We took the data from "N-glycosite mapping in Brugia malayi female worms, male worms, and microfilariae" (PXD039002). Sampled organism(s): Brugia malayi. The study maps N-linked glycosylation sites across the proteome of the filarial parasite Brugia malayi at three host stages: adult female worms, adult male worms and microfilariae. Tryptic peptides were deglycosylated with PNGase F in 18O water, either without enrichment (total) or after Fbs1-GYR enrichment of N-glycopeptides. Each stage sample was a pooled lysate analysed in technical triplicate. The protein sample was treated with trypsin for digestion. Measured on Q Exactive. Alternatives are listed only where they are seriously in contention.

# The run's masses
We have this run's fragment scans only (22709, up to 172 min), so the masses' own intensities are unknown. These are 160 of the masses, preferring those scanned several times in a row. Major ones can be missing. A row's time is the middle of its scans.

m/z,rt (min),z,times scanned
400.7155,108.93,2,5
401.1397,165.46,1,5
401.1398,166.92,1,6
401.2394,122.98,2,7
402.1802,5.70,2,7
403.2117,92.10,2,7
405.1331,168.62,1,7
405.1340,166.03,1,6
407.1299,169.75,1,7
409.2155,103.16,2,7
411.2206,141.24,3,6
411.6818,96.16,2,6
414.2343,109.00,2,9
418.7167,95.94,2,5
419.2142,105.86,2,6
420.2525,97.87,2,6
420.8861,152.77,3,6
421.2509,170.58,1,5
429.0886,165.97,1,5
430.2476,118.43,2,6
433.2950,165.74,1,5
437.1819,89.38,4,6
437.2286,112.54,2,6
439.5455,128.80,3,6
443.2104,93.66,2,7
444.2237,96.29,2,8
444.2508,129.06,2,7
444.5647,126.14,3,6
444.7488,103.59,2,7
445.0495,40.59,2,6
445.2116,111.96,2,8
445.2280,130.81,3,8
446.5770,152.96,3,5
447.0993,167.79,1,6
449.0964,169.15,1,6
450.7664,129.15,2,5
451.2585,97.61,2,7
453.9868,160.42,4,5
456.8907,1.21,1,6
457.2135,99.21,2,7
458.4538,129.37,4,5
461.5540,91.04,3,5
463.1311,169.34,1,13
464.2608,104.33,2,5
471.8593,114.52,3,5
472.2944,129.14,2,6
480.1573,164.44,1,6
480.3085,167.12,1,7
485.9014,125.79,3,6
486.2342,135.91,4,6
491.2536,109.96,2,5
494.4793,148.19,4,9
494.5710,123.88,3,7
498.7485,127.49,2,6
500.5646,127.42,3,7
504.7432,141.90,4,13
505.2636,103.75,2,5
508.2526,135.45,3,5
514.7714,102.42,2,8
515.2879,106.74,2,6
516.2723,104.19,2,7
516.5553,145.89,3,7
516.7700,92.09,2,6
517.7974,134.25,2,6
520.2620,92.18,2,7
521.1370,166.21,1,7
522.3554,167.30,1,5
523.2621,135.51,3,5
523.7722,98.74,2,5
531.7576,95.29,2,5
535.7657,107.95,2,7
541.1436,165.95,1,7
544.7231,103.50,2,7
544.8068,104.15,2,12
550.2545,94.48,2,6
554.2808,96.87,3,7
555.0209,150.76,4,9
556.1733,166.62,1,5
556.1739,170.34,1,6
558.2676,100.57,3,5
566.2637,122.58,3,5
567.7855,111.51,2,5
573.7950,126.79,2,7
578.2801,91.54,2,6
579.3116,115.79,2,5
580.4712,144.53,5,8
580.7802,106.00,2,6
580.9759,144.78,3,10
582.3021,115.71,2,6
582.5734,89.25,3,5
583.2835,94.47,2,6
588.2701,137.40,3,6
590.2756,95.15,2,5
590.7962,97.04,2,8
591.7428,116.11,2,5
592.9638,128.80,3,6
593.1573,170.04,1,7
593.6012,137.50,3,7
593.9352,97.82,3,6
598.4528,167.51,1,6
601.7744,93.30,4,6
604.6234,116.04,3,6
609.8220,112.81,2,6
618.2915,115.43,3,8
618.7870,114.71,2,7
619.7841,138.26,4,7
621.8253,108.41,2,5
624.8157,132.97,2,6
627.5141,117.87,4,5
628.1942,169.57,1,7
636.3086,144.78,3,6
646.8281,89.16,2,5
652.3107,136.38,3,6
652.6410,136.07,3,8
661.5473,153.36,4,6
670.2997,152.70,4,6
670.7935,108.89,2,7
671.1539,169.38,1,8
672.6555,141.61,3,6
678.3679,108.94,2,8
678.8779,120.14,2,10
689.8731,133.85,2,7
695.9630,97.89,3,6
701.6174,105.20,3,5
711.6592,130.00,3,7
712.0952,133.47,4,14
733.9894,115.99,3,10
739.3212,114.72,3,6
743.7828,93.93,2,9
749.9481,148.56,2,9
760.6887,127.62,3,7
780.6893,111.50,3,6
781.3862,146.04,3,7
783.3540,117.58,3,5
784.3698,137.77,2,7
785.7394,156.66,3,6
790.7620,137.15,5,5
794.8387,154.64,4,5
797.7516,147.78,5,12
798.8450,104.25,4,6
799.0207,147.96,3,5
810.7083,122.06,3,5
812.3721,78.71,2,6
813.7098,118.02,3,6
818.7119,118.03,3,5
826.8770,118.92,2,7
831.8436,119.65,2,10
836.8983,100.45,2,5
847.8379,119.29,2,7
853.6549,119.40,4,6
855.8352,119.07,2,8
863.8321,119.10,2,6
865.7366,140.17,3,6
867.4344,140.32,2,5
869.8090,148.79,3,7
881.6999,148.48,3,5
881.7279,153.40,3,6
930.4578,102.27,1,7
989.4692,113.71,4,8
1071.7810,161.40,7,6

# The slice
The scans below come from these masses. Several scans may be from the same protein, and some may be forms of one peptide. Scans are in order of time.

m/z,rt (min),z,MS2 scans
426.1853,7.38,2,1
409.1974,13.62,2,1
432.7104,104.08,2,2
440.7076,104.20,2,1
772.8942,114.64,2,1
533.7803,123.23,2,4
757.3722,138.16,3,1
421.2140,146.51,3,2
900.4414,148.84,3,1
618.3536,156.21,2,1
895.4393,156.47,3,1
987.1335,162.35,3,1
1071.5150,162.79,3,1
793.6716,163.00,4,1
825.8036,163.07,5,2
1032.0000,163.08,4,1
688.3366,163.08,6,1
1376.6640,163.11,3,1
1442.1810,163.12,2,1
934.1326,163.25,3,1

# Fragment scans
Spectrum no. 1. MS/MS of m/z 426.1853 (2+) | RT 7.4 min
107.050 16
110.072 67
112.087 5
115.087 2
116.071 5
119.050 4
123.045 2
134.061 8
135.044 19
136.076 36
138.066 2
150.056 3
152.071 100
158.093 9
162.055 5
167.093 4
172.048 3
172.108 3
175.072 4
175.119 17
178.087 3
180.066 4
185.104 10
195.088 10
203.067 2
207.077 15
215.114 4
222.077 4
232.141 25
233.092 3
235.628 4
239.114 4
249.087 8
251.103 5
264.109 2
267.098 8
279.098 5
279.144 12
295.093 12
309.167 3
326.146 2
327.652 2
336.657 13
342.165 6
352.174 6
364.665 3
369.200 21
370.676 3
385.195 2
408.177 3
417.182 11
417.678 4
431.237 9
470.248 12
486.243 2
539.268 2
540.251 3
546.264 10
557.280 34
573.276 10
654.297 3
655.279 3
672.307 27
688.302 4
Fragment annotation: no ion series assigned
Proposed sequence: unassigned

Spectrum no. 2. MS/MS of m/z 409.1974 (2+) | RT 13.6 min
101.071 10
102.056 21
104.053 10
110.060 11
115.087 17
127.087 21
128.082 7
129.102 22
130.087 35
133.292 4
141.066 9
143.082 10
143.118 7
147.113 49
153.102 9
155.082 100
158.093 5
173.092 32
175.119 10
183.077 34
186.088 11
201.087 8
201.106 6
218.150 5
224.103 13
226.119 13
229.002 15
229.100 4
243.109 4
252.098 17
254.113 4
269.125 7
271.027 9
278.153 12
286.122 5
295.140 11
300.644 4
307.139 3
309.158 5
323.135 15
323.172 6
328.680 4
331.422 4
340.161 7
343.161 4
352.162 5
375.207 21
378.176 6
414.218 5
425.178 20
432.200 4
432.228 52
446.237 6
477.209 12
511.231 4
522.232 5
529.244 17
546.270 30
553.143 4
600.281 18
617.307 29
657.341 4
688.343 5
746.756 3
Fragment annotation:
a1+: 102.056
immonium M: 104.053
int AA-CO: 115.087
int GP-CO: 127.087
y1-H2O+: 129.102
y1-NH3+: 130.087
int AA: 143.082
y1+: 147.113
int GP: 155.082
int AN-CO: 158.093
a2+: 173.092
b2-H2O+: 183.077
int AN: 186.088
b2+: 201.087
int PM-CO: 201.106
int PM: 229.100
int ANG: 243.109
b3-H2O+: 254.113
int NGP: 269.125
y2+: 278.153
int GPM: 286.122
y6-NH3++: 300.644
y6++: 309.158
int ANGP: 340.161
y3+: 375.207
y4-H2O+: 414.218
b5-H2O+: 425.178
y4+: 432.228
b6-H2O+: 522.232
y5-NH3+: 529.244
y5+: 546.270
y6-NH3+: 600.281
y6+: 617.307
y7+: 688.343
Proposed sequence: EAANGPMK [99%]
Protein: Glyceraldehyde-3-phosphate dehydrogenase (G3PD, P48812)

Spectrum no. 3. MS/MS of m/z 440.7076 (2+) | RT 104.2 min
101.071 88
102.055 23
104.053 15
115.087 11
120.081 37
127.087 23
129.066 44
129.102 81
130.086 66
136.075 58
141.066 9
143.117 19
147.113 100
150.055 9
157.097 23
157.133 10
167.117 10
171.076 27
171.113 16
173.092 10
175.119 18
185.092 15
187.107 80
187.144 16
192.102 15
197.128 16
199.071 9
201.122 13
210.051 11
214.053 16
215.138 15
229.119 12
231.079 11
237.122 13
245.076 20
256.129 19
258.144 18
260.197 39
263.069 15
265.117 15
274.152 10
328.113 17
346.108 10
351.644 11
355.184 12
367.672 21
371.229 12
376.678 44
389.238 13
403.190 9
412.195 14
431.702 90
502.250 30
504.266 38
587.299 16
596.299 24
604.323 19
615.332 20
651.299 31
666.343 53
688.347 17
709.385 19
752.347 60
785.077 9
Fragment annotation:
a2+: 101.071
immonium E: 102.055
immonium M: 104.053
b2+: 129.066
y1-H2O+: 129.102
y1-NH3+: 130.086
y1+: 147.113
int AT: 173.092
int DE: 245.076
y2+: 260.197
int M(ox)D: 263.069
y6-H2O++: 367.672
y3-H2O+: 371.229
y6++: 376.678
y3+: 389.238
y7-H2O++: 403.190
y7++: 412.195
prec-H2O++: 431.702
y4+: 504.266
y5-CH4SO+: 587.299
y5+: 651.299
y6-CH4SO+: 688.347
y6+: 752.347
Proposed sequence: GATM(ox)DEIK [99%]
Protein: Glyceraldehyde-3-phosphate dehydrogenase (G3PD, P48812)

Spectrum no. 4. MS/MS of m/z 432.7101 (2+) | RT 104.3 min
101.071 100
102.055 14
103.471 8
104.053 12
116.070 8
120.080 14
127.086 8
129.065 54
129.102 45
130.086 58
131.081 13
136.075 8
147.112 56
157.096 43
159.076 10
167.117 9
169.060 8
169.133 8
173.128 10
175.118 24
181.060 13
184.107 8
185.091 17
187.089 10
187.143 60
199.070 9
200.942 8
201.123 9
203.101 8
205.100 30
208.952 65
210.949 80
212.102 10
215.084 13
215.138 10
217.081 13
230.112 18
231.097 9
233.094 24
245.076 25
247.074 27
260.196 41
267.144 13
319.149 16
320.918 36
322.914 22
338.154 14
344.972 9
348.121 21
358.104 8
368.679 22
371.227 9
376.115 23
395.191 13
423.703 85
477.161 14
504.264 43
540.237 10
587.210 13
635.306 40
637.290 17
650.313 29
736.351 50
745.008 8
Compared with scan 3, this peptide measures about 16.00 Da lighter. The peaks in common include that scan's b2+, y1+, y2+ and y4+. Shifted by that mass, divided by the ion's charge: that scan's y5+ to 635.306, y6+ to 736.351, y6++ to 368.679.
Fragment annotation:
a2+: 101.071
immonium E: 102.055
immonium M: 104.053
b2+: 129.065
y1-H2O+: 129.102
y1-NH3+: 130.086
y1+: 147.112
int TM-CO: 205.100
b3-H2O+: 212.102
int TM-H2O: 215.084
int DE-CO: 217.081
b3+: 230.112
int TM: 233.094
int DE: 245.076
int MD: 247.074
y2+: 260.196
int TMD: 348.121
int MDE-H2O: 358.104
y6++: 368.679
y3-H2O+: 371.227
int MDE: 376.115
y7-H2O++: 395.191
prec-H2O++: 423.703
int TMDE: 477.161
y4+: 504.264
b6-H2O+: 587.210
y5+: 635.306
y6+: 736.351
Proposed sequence: GATMDEIK [98%]
Protein: Glyceraldehyde-3-phosphate dehydrogenase (G3PD, P48812)

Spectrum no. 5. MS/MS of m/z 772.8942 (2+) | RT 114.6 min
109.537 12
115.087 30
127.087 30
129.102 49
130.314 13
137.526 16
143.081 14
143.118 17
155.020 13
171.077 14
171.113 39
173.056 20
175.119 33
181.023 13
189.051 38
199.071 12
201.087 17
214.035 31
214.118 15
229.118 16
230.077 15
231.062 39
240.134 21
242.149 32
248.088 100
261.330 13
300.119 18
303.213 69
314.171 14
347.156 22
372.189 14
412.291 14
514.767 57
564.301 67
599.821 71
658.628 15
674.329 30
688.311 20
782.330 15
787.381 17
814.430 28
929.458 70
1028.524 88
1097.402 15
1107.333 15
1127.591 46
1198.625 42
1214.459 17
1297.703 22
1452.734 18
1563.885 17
Fragment annotation:
a2+: 115.087
b2+: 143.081
int AV-CO: 143.118
int AV: 171.113
int VN: 214.118
int VE: 229.118
y2-H2O+: 230.077
y2-NH3+: 231.062
b3+: 242.149
y2+: 248.088
int VDV: 314.171
y3+: 347.156
b10++: 514.767
b11++: 564.301
b12++: 599.821
b8+: 814.430
b9+: 929.458
b10+: 1028.524
b11+: 1127.591
b12+: 1198.625
b13+: 1297.703
Proposed sequence: AAVEKDTVDVVAVND [99%]
Protein: Glyceraldehyde-3-phosphate dehydrogenase (G3PD, P48812)

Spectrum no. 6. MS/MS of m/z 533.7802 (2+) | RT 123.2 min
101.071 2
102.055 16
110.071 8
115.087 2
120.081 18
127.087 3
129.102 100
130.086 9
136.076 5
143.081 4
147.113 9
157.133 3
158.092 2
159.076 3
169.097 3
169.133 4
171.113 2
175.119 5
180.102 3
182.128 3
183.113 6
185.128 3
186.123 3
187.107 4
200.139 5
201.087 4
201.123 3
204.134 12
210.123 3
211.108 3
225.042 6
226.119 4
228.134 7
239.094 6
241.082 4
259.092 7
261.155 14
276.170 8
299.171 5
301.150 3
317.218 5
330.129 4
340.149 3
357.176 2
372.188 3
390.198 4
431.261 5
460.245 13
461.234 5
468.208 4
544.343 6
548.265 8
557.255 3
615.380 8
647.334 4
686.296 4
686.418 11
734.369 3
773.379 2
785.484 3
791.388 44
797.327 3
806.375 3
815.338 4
Fragment annotation:
immonium E: 102.055
immonium F: 120.081
y1-H2O+: 129.102
y1-NH3+: 130.086
y1+: 147.113
y2-H2O+: 186.123
y2-NH3+: 187.107
y2+: 204.134
y3+: 261.155
b2+: 276.170
y4-H2O+: 372.188
y4+: 390.198
y10++: 460.245
y5+: 461.234
y6+: 548.265
y7+: 647.334
y8+: 734.369
y9-H2O+: 773.379
y9+: 791.388
Proposed sequence: FKGSVSAEGGK [99%]
Protein: Glyceraldehyde-3-phosphate dehydrogenase (G3PD, P48812)
Probably mixed in: QVEEAEEVAAINLGK/3 at m/z 533.95, with b2+ 228.134, y3+ 317.218, b3+ 357.176, y4+ 431.261, y5+ 544.343, b5+ 557.255, y6+ 615.380, b6+ 686.296, y7+ 686.418, y8+ 785.484, b7+ 815.338

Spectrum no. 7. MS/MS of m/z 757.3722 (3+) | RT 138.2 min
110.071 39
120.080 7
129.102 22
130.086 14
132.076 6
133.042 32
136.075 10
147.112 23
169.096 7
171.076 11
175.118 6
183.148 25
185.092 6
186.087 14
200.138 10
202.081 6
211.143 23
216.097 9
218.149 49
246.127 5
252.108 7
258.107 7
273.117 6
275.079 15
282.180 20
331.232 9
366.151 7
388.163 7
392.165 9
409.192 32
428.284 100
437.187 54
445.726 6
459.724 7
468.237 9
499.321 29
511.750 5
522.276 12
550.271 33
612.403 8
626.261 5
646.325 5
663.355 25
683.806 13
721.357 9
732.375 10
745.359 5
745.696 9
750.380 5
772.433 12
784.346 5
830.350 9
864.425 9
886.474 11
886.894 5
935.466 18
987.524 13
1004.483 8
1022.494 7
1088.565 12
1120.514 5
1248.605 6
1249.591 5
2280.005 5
Fragment annotation:
immonium H: 110.071
y1-H2O+: 129.102
y1-NH3+: 130.086
immonium C(cam): 133.042
y1+: 147.112
int AP: 169.096
int PL-CO: 183.148
b2+: 186.087
y2-H2O+: 200.138
int SN: 202.081
int PL: 211.143
int TN: 216.097
y2+: 218.149
int NH: 252.108
int SNA: 273.117
int NC(cam): 275.079
int LAP: 282.180
y3+: 331.232
int NNH: 366.151
int NC(cam)L: 388.163
a4+: 409.192
y4+: 428.284
b4+: 437.187
b9-NH3++: 459.724
b9++: 468.237
y5+: 499.321
b10++: 511.750
a5+: 522.276
b5+: 550.271
y6+: 612.403
b6-NH3+: 646.325
b6+: 663.355
b13-H2O++: 683.806
b7-H2O+: 732.375
b7+: 750.380
y7+: 772.433
b8+: 864.425
y8+: 886.474
b9+: 935.466
y9+: 987.524
b10-H2O+: 1004.483
b10+: 1022.494
y10+: 1088.565
y11+: 1248.605
Proposed sequence: ANNHIISNASC(cam)TTNC(cam)LAPLAK [99%]
Protein: Glyceraldehyde-3-phosphate dehydrogenase (G3PD, P48812)

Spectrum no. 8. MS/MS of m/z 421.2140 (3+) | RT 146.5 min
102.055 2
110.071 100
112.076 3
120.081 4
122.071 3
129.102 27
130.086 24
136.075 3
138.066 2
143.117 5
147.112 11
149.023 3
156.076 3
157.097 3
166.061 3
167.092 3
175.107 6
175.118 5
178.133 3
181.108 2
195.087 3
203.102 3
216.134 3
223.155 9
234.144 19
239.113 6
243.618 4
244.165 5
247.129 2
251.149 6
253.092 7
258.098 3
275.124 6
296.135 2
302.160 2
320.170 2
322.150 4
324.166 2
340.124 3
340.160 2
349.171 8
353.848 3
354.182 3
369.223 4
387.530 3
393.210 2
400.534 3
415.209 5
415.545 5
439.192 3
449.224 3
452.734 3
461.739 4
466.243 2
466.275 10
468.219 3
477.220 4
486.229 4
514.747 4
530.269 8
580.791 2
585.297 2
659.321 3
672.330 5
Fragment annotation:
immonium H: 110.071
y1-H2O+: 129.102
y1-NH3+: 130.086
y1+: 147.112
a2+: 175.107
b2+: 203.102
y2-H2O+: 216.134
int HI-CO: 223.155
y2+: 234.144
b4++: 239.113
y4++: 243.618
int HH-CO: 247.129
int HI: 251.149
int HN(deam): 253.092
int HH: 275.124
b3-H2O+: 322.150
int SVH: 324.166
int HN(deam)S: 340.124
b3+: 340.160
y3+: 349.171
y9+++: 353.848
y9+++ isotope: 354.182
y10+++: 387.530
y7++: 393.210
prec-H2O+++: 415.209
prec-H2O+++ isotope: 415.545
int SVHN(deam): 439.192
a4+: 449.224
y8-H2O++: 452.734
y8++: 461.739
y4-H2O+: 468.219
b4+: 477.220
y4+: 486.229
b9++: 514.747
y9++: 530.269
y10++: 580.791
y5+: 585.297
b6-H2O+: 659.321
y6+: 672.330
Proposed sequence: TTHHISVHN(deam)SK [99%]
Protein: Glyceraldehyde-3-phosphate dehydrogenase (G3PD, P48812)

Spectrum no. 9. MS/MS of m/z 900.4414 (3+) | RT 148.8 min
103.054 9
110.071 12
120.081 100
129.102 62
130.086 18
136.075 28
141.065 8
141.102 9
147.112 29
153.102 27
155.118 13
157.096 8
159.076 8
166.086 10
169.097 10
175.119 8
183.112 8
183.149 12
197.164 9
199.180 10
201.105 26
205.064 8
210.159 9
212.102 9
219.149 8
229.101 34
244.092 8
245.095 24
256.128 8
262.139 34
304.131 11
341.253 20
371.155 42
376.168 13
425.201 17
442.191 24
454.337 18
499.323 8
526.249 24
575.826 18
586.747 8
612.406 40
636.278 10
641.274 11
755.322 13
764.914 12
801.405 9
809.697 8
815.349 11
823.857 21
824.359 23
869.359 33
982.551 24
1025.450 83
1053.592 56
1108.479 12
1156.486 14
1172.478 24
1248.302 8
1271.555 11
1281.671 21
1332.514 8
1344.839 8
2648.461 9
Fragment annotation:
immonium F: 120.081
y1-H2O+: 129.102
y1-NH3+: 130.086
immonium Y: 136.075
int SA-H2O: 141.065
int AP-CO: 141.102
y1+: 147.112
int GV: 157.096
int SA: 159.076
int AP: 169.097
int PM-CO: 201.105
int M(ox)G: 205.064
b2-H2O+: 210.159
int PM: 229.101
int SAP: 256.128
y2+: 262.139
int VM(ox)G: 304.131
b3+: 341.253
int PSAD: 371.155
int PMF: 376.168
y3+: 425.201
int PSADA: 442.191
b4+: 454.337
y4+: 526.249
b12++: 575.826
y10++: 586.747
b6+: 612.406
y11++: 636.278
y5+: 641.274
y6+: 755.322
y14-NH3++: 815.349
y14++: 823.857
y14++ isotope: 824.359
y7+: 869.359
b10+: 982.551
y9+: 1025.450
b11+: 1053.592
y10-CH4SO+: 1108.479
y10+: 1172.478
y11+: 1271.555
b13+: 1281.671
Proposed sequence: KVIISAPSADAPMFVM(ox)GVNNDTYDK [99%]
Protein: a variant or close relative of Glyceraldehyde-3-phosphate dehydrogenase (G3PD, P48812)

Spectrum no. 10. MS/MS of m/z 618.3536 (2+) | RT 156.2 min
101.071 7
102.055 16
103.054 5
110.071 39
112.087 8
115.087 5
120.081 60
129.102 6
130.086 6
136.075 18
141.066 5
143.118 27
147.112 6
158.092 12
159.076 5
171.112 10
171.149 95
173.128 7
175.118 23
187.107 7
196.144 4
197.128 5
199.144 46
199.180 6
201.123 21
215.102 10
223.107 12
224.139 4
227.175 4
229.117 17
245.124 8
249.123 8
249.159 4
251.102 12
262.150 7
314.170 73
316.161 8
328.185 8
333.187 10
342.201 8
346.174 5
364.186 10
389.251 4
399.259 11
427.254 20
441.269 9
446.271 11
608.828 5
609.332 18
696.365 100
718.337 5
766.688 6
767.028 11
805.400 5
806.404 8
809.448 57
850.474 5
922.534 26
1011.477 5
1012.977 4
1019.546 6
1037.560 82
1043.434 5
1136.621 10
Fragment annotation:
immonium R-NH3: 112.087
immonium Y: 136.075
int AS-H2O: 141.066
y1-NH3+: 158.092
int AS: 159.076
a2+: 171.149
int IS-CO: 173.128
y1+: 175.118
int VD-CO: 187.107
b2+: 199.144
int LI-CO: 199.180
int IS: 201.123
int VD: 215.102
int SY-CO: 223.107
int LI: 227.175
int DL: 229.117
y2-NH3+: 245.124
int SY: 251.102
y2+: 262.150
b3+: 314.170
y3-NH3+: 316.161
int VDL: 328.185
y3+: 333.187
int DLI: 342.201
int ISY-H2O: 346.174
int ISY: 364.186
a4+: 399.259
b4+: 427.254
int VDLI: 441.269
y4+: 446.271
y5+: 609.332
y6+: 696.365
y7+: 809.448
y8+: 922.534
y9-H2O+: 1019.546
y9+: 1037.560
y10+: 1136.621
Proposed sequence: VVDLISYIASR [99%]
Protein: Glyceraldehyde-3-phosphate dehydrogenase (G3PD, P48812)

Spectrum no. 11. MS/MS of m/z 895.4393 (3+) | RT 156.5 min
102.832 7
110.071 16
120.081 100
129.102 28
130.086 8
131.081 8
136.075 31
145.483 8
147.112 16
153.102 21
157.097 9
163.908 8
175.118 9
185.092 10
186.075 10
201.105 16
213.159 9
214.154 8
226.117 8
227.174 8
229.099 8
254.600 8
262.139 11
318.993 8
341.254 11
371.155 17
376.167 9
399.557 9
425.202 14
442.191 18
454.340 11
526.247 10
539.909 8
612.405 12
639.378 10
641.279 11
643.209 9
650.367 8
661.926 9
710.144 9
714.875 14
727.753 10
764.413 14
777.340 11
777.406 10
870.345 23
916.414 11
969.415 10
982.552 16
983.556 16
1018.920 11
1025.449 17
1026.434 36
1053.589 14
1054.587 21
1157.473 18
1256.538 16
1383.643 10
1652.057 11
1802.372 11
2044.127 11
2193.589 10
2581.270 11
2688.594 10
Against scan 9, the neutral mass is about 15.01 Da lighter. Shared peaks include that scan's b6+, b10+, b11+, y1+, y2+, y3+, y4+ and y5+. Moved by the same mass: scan 9's y10+ to 1157.473, y11+ to 1256.538.
Fragment annotation:
immonium F: 120.081
y1-H2O+: 129.102
y1-NH3+: 130.086
immonium Y: 136.075
y1+: 147.112
int GV: 157.097
int PS: 185.092
int PM-CO: 201.105
int VI: 213.159
int II: 227.174
int PM: 229.099
y2+: 262.139
b3+: 341.254
int PSAD: 371.155
int PMF: 376.167
y3+: 425.202
int PSADA: 442.191
b4+: 454.340
y4+: 526.247
b6+: 612.405
y5+: 641.279
b14++: 714.875
b15++: 764.413
y7+: 870.345
y8+: 969.415
b10+: 982.552
b10+ isotope: 983.556
y9+: 1026.434
b11+: 1053.589
y10+: 1157.473
y11+: 1256.538
Proposed sequence: KVIISAPSADAPMFVMGVNN(deam)DTYDK [60%]; or KVIISAPSADAPMFVMGVN(deam)NDTYDK [40%]
Protein: a variant or close relative of Glyceraldehyde-3-phosphate dehydrogenase (G3PD, P48812)

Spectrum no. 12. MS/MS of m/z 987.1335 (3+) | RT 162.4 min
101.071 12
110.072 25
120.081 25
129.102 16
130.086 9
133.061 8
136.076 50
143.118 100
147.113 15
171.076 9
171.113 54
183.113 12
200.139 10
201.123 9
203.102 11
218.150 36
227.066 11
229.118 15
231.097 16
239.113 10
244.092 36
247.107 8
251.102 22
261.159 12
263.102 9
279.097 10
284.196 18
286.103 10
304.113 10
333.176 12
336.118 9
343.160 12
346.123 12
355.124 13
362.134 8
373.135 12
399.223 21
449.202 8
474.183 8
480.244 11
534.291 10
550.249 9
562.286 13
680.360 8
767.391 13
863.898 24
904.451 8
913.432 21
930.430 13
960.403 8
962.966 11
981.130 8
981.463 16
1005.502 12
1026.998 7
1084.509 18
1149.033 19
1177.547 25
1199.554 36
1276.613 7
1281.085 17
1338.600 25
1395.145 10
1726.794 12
Fragment annotation:
immonium Q: 101.071
immonium H: 110.072
immonium F: 120.081
y1-H2O+: 129.102
y1-NH3+: 130.086
immonium Y: 136.076
a2+: 143.118
y1+: 147.113
b2+: 171.113
y2-H2O+: 200.139
y2-NH3+: 201.123
int TE-CO: 203.102
y2+: 218.150
int LD: 229.118
int TE: 231.097
int TH: 239.113
int DQ: 244.092
int DY-CO: 251.102
int IF: 261.159
int DF: 263.102
int DY: 279.097
b3+: 284.196
int STD-H2O: 286.103
int STD: 304.113
y3+: 333.176
int DQV: 343.160
int TED: 346.123
int EDQ-H2O: 355.124
int EDQ: 373.135
b4+: 399.223
int TEDQ: 474.183
y4+: 480.244
a5+: 534.291
b5+: 562.286
y6+: 680.360
y7+: 767.391
y16++: 863.898
y8+: 904.451
y17++: 913.432
y25+++: 930.430
y18++: 962.966
prec-H2O+++: 981.130
prec-NH3+++: 981.463
y9+: 1005.502
y19++: 1026.998
y20++: 1084.509
y21++: 1149.033
y11+: 1177.547
y22++: 1199.554
y12+: 1276.613
y23++: 1281.085
y24++: 1338.600
y25++: 1395.145
y16+: 1726.794
Proposed sequence: GILDYTEDQVVSTDFVGDTHSSIFDAK [99%]
Protein: a variant or close relative of Glyceraldehyde-3-phosphate dehydrogenase (G3PD, P48812)

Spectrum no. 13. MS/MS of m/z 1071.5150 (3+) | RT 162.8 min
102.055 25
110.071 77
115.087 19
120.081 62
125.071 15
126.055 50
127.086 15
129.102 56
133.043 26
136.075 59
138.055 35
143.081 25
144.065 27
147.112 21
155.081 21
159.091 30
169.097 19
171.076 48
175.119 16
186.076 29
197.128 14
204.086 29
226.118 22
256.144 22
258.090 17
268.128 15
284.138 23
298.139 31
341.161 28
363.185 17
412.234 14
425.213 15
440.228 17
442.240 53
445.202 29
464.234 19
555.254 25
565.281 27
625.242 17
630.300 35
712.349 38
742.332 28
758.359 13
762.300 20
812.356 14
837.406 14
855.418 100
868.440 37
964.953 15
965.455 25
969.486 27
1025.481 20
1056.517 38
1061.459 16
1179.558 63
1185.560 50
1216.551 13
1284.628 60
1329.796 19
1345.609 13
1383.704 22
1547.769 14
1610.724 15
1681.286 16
Fragment annotation:
immonium E: 102.055
immonium F: 120.081
y1-H2O+: 129.102
immonium Y: 136.075
y1+: 147.112
immonium W: 159.091
int PA: 169.097
int PW-CO: 256.144
int PW: 284.138
int PAE: 298.139
int PWG: 341.161
y3+: 363.185
int PWGV: 440.228
b4+: 445.202
y4+: 464.234
int PWGVD: 555.254
y5+: 565.281
y6+: 712.349
b7+: 742.332
b8-H2O+: 837.406
b8+: 855.418
y8+: 868.440
b18++: 964.953
b18++ isotope: 965.455
y9+: 969.486
y10+: 1056.517
y22++: 1179.558
y11+: 1185.560
y12+: 1284.628
y13+: 1383.704
Proposed sequence: NSKDPAEIPWGVDGAEYVVESTGVFTTTDK [90%]
Protein: Glyceraldehyde-3-phosphate dehydrogenase (G3PD, P48812)

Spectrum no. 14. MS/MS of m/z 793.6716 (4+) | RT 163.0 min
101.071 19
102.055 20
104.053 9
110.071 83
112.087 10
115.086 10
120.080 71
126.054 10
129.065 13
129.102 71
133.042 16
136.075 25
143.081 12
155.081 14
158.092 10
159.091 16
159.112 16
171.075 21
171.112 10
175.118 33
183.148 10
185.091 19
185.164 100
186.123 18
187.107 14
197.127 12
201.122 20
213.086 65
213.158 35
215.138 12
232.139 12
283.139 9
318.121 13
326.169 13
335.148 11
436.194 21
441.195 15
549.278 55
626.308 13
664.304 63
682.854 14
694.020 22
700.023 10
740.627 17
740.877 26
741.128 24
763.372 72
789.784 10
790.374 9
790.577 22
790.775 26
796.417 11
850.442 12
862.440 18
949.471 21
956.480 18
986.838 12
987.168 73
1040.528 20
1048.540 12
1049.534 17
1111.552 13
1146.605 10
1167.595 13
Fragment annotation:
immonium M: 104.053
immonium R-NH3: 112.087
immonium F: 120.080
immonium C(cam): 133.042
y1-NH3+: 158.092
int VS-CO: 159.112
y1+: 175.118
int PD-CO: 185.091
a2+: 185.164
int GK: 186.123
int VS: 187.107
int VP: 197.127
int PD: 213.086
b2+: 213.158
int LT: 215.138
y2-NH3+: 318.121
int IPD: 326.169
y2+: 335.148
y3+: 436.194
int PDLN(deam): 441.195
y4+: 549.278
int PDLN(deam)GK: 626.308
y5+: 664.304
y27++++: 740.627
y27++++ isotope: 740.877
y27++++ 2nd isotope: 741.128
y6+: 763.372
y7+: 862.440
y8+: 949.471
y27+++: 987.168
y9+: 1048.540
b22-H2O++: 1146.605
y21++: 1167.595
Proposed sequence: VIPDLN(deam)GKLTGMAFRVPTPDVSVVDLTC(cam)R [50%]; or VIPDLNGKLTGMAFRVPTPDVSVVDLTC(cam)R isolated at M+1 [35%]
Protein: a variant or close relative of Glyceraldehyde-3-phosphate dehydrogenase (G3PD, P48812)

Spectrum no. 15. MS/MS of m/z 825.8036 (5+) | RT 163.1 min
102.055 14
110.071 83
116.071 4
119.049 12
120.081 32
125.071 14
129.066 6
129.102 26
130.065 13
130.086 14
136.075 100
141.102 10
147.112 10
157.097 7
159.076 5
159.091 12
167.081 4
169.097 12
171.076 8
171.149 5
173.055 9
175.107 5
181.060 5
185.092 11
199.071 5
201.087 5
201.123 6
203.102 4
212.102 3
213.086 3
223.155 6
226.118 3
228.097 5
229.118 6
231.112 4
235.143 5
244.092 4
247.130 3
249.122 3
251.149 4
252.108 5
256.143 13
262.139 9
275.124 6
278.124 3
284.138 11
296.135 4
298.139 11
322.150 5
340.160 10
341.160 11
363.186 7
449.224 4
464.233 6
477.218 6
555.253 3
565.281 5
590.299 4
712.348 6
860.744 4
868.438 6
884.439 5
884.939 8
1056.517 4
Against scan 13, the neutral mass is about 912.46 Da heavier. Shared peaks include that scan's y1+, y3+, y4+, y5+, y6+, y8+ and y10+.
Fragment annotation:
immonium E: 102.055
immonium H: 110.071
immonium F: 120.081
int GA: 129.066
y1-H2O+: 129.102
y1-NH3+: 130.086
immonium Y: 136.075
int PA-CO: 141.102
y1+: 147.112
int GV: 157.097
int TG: 159.076
immonium W: 159.091
int PA: 169.097
int DG: 173.055
a2+: 175.107
b2-H2O+: 185.092
int AE: 201.087
int IS: 201.123
b2+: 203.102
int DP: 213.086
int HI-CO: 223.155
int VE: 229.118
int FT-H2O: 231.112
int DGA: 244.092
int HH-CO: 247.130
int FT: 249.122
int HI: 251.149
int HN: 252.108
int PW-CO: 256.143
y2+: 262.139
int HH: 275.124
int PW: 284.138
int PAE: 298.139
b3-H2O+: 322.150
b3+: 340.160
int PWG: 341.160
y3+: 363.186
a4+: 449.224
y4+: 464.233
b4+: 477.218
int PWGVD: 555.253
y5+: 565.281
b5+: 590.299
y6+: 712.348
y8+: 868.438
b16++: 884.439
b16++ isotope: 884.939
y10+: 1056.517
Proposed sequence: TTHHISVHNSKDPAEIPWGVDGAEYVVESTGVFTTTDK [90%]
Protein: Glyceraldehyde-3-phosphate dehydrogenase (G3PD, P48812)

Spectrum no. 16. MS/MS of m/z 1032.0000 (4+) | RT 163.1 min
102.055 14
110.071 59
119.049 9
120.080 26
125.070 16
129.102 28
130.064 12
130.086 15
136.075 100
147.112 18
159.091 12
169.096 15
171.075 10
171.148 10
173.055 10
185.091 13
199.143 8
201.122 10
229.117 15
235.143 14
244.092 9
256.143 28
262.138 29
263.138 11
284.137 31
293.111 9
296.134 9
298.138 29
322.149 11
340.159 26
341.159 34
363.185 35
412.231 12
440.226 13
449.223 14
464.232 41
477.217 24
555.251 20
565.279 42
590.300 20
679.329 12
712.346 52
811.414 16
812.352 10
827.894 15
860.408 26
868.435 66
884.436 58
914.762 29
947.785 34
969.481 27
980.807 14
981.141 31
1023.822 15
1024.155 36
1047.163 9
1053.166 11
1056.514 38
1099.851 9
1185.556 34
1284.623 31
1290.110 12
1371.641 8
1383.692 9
The same neutral mass as scan 15, in a different charge state and at about the same time. The peaks in common include that scan's y1+, y2+, y3+, y4+, y5+, y6+, y8+ and y10+.
Fragment annotation:
immonium E: 102.055
immonium H: 110.071
immonium F: 120.080
y1-H2O+: 129.102
y1-NH3+: 130.086
immonium Y: 136.075
y1+: 147.112
immonium W: 159.091
int PA: 169.096
int VV-CO: 171.148
int DG: 173.055
b2-H2O+: 185.091
int VV: 199.143
int IS: 201.122
int VE: 229.117
int YV-CO: 235.143
int DGA: 244.092
int PW-CO: 256.143
y2+: 262.138
int YV: 263.138
int PW: 284.137
int EY: 293.111
int PAE: 298.138
b3-H2O+: 322.149
b3+: 340.159
int PWG: 341.159
y3+: 363.185
int PWGV: 440.226
a4+: 449.223
y4+: 464.232
b4+: 477.217
int PWGVD: 555.251
y5+: 565.279
b5+: 590.300
b12++: 679.329
y6+: 712.346
y7+: 811.414
b15++: 827.894
b24+++: 860.408
y8+: 868.435
b16++: 884.436
b25+++: 914.762
b26+++: 947.785
y9+: 969.481
b27+++: 980.807
b27+++ isotope: 981.141
b28+++: 1023.822
b28+++ isotope: 1024.155
y10+: 1056.514
y11+: 1185.556
y12+: 1284.623
b24++: 1290.110
b25++: 1371.641
y13+: 1383.692
Proposed sequence: TTHHISVHNSKDPAEIPWGVDGAEYVVESTGVFTTTDK [99%]
Protein: Glyceraldehyde-3-phosphate dehydrogenase (G3PD, P48812)

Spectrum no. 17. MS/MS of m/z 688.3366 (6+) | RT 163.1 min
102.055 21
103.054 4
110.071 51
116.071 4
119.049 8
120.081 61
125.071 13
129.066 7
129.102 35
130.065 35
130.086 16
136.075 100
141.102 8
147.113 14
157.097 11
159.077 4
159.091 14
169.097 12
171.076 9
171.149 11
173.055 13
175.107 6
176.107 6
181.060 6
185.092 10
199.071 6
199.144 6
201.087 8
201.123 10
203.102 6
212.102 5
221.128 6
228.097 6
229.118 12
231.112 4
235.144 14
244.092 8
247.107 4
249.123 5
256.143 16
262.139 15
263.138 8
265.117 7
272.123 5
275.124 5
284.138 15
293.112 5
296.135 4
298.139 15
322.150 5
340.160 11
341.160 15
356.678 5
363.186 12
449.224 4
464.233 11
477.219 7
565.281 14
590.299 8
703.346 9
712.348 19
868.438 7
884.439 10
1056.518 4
The same neutral mass as scan 16, in a different charge state and at about the same time. The peaks in common include scan 16's y1+, y2+, y3+, y4+, y5+, y6+, y8+ and y10+.
Fragment annotation:
immonium E: 102.055
immonium H: 110.071
immonium F: 120.081
int GA: 129.066
y1-H2O+: 129.102
y1-NH3+: 130.086
immonium Y: 136.075
int PA-CO: 141.102
y1+: 147.113
int GV: 157.097
int TG: 159.077
immonium W: 159.091
int PA: 169.097
int VV-CO: 171.149
int DG: 173.055
a2+: 175.107
b2-H2O+: 185.092
int VV: 199.144
int AE: 201.087
int IS: 201.123
b2+: 203.102
int FT-CO: 221.128
int VE: 229.118
int FT-H2O: 231.112
int YV-CO: 235.144
int DGA: 244.092
int FT: 249.123
int PW-CO: 256.143
y2+: 262.139
int YV: 263.138
int EY-CO: 265.117
int GVD: 272.123
int HH: 275.124
int PW: 284.138
int EY: 293.112
int PAE: 298.139
b3-H2O+: 322.150
b3+: 340.160
int PWG: 341.160
y6++: 356.678
y3+: 363.186
a4+: 449.224
y4+: 464.233
b4+: 477.219
y5+: 565.281
b5+: 590.299
b19+++: 703.346
y6+: 712.348
y8+: 868.438
b16++: 884.439
y10+: 1056.518
Proposed sequence: TTHHISVHNSKDPAEIPWGVDGAEYVVESTGVFTTTDK [90%]
Protein: Glyceraldehyde-3-phosphate dehydrogenase (G3PD, P48812)

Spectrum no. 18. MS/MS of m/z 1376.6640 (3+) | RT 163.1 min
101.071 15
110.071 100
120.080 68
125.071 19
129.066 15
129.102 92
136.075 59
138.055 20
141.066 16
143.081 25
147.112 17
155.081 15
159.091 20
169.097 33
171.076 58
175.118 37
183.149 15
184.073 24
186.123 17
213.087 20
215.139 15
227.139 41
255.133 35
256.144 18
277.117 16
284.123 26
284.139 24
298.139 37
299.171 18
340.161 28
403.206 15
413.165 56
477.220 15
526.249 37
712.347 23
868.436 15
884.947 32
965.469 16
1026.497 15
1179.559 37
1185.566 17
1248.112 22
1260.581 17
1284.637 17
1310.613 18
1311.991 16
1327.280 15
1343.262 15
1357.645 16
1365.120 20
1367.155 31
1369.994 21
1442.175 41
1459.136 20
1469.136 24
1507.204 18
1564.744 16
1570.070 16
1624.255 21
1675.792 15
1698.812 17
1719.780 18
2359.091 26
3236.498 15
Fragment annotation:
immonium H: 110.071
immonium F: 120.080
y1-H2O+: 129.102
immonium Y: 136.075
y1+: 147.112
immonium W: 159.091
int DPA: 284.123
int PAE: 298.139
b3+: 340.161
int DPAE: 413.165
b4+: 477.220
y6+: 712.347
y8+: 868.436
b16++: 884.947
b18++: 1026.497
y22++: 1179.559
y11+: 1185.566
y12+: 1284.637
prec-H2O+++: 1369.994
y27++: 1442.175
y15+: 1675.792
b32-H2O++: 1698.812
Proposed sequence: TTHHISVHN(deam)SKDPAEIPWGVDGAEYVVESTGVFTTTDK isolated at M+2 [90%]
Protein: Glyceraldehyde-3-phosphate dehydrogenase (G3PD, P48812)

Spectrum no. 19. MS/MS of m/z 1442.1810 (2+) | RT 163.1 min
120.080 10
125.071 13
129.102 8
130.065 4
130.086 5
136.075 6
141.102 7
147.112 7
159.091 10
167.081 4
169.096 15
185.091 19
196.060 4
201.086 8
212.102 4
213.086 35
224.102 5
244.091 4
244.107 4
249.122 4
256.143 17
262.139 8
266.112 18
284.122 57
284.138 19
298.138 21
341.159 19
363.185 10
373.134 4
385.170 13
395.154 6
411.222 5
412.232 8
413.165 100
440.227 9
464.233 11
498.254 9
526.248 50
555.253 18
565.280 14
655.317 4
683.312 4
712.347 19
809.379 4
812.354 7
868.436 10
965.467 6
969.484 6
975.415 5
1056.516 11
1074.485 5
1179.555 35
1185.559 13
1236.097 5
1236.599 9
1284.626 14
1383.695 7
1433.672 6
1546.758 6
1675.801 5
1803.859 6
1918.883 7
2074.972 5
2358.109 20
Relative to scan 13, this peptide measures about 329.18 Da lighter. Shared peaks include scan 13's y6+, y8+, y9+, y10+, y11+, y12+, y13+ and y22++. Shifted by that mass: scan 13's b7+ to 413.165 (b4+ here), b8+ to 526.248 (b5+ here).
Fragment annotation:
immonium F: 120.080
y1-H2O+: 129.102
y1-NH3+: 130.086
immonium Y: 136.075
int PA-CO: 141.102
y1+: 147.112
immonium W: 159.091
int PA: 169.096
a2+: 185.091
int AE: 201.086
b2+: 213.086
int DGA: 244.091
int WG: 244.107
int FT: 249.122
int PW-CO: 256.143
y2+: 262.139
b3-H2O+: 266.112
b3+: 284.122
int PW: 284.138
int PAE: 298.138
int PWG: 341.159
y3+: 363.185
int DGAE: 373.134
a4+: 385.170
b4-H2O+: 395.154
int PAEI: 411.222
b4+: 413.165
int PWGV: 440.227
y4+: 464.233
a5+: 498.254
b5+: 526.248
int PWGVD: 555.253
y5+: 565.280
y6+: 712.347
b7+: 809.379
y8+: 868.436
b9+: 965.467
y9+: 969.484
y10+: 1056.516
y22++: 1179.555
y11+: 1185.559
y23++: 1236.097
y23++ isotope: 1236.599
y12+: 1284.626
y13+: 1383.695
prec-NH3++: 1433.672
y14+: 1546.758
y15+: 1675.801
y17+: 1803.859
y18+: 1918.883
y20+: 2074.972
y22+: 2358.109
Proposed sequence: DPAEIPWGVDGAEYVVESTGVFTTTDK [99%]
Protein: Glyceraldehyde-3-phosphate dehydrogenase (G3PD, P48812)

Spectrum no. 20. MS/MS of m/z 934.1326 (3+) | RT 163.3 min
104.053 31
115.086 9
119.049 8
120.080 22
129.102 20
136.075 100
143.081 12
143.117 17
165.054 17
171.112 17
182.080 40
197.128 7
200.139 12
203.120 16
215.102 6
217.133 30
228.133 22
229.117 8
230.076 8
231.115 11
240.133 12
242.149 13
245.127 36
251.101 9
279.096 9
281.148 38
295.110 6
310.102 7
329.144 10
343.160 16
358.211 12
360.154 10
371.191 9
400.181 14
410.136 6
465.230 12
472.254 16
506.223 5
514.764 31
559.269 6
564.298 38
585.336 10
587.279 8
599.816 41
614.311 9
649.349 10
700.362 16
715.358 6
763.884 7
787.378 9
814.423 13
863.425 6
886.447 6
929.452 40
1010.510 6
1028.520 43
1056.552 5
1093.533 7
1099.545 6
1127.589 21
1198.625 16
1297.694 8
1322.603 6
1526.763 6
Compared with scan 5, the neutral mass is about 1255.60 Da heavier. Recurring here: scan 5's b9+, b10+, b10++, b11+, b11++, b12+, b12++ and b13+.
Fragment annotation:
immonium M: 104.053
a2+: 115.086
immonium F: 120.080
immonium Y: 136.075
b2+: 143.081
int AV-CO: 143.117
int AV: 171.112
y1+: 182.080
int IN-CO: 200.139
int MV-CO: 203.120
int VD: 215.102
int PF-CO: 217.133
int IN: 228.133
int VE: 229.117
int ND: 230.076
int MV: 231.115
b3+: 242.149
int PF: 245.127
int DY-CO: 251.101
int DY: 279.096
y2+: 281.148
int YM: 295.110
int VND: 329.144
int NID: 343.160
int PFI: 358.211
int DPF: 360.154
b4+: 371.191
int AVND: 400.181
int DYM: 410.136
b9++: 465.230
int PFIN: 472.254
int NIDY: 506.223
b10++: 514.764
b11++: 564.298
int PFINI: 585.336
b12++: 599.816
b6+: 614.311
b13++: 649.349
int PFINID: 700.362
b7+: 715.358
b15++: 763.884
b8+: 814.423
b9+: 929.452
b10-H2O+: 1010.510
b10+: 1028.520
b11+: 1127.589
b12+: 1198.625
b13+: 1297.694
b15+: 1526.763
Proposed sequence: AAVEKDTVDVVAVNDPFINIDYMVY [99%]
Protein: Glyceraldehyde-3-phosphate dehydrogenase (G3PD, P48812)

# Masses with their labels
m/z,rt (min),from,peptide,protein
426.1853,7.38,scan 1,not assigned,-
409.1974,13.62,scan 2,EAANGPMK,G3PD
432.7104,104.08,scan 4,GATMDEIK,G3PD
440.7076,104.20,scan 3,GATM(ox)DEIK,G3PD
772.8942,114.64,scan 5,AAVEKDTVDVVAVND,G3PD
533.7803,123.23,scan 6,FKGSVSAEGGK,G3PD
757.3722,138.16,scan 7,ANNHIISNASC(cam)TTNC(cam)LAPLAK,G3PD
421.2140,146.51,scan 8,TTHHISVHN(deam)SK,G3PD
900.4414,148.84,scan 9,KVIISAPSADAPMFVM(ox)GVNNDTYDK,a variant or close relative of G3PD
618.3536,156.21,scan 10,VVDLISYIASR,G3PD
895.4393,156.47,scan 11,KVIISAPSADAPMFVMGVNN(deam)DTYDK (site uncertain),a variant or close relative of G3PD
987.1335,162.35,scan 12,GILDYTEDQVVSTDFVGDTHSSIFDAK,a variant or close relative of G3PD
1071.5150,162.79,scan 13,NSKDPAEIPWGVDGAEYVVESTGVFTTTDK,G3PD
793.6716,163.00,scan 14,VIPDLN(deam)GKLTGMAFRVPTPDVSVVDLTC(cam)R (uncertain),a variant or close relative of G3PD
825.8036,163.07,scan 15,TTHHISVHNSKDPAEIPWGVDGAEYVVESTGVFTTTDK,G3PD
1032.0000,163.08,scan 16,TTHHISVHNSKDPAEIPWGVDGAEYVVESTGVFTTTDK,G3PD
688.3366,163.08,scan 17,TTHHISVHNSKDPAEIPWGVDGAEYVVESTGVFTTTDK,G3PD
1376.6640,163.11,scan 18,TTHHISVHN(deam)SKDPAEIPWGVDGAEYVVESTGVFTTTDK isolated at M+2,G3PD
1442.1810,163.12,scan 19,DPAEIPWGVDGAEYVVESTGVFTTTDK,G3PD
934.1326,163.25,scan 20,AAVEKDTVDVVAVNDPFINIDYMVY,G3PD

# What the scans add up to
- Scans 2, 3, 4, 5, 6, 7, 8, 9, 10, 11, 12, 13, 14, 15, 16, 17, 18, 19 and 20: 14 peptides of Glyceraldehyde-3-phosphate dehydrogenase (G3PD, P48812) or of its close relatives.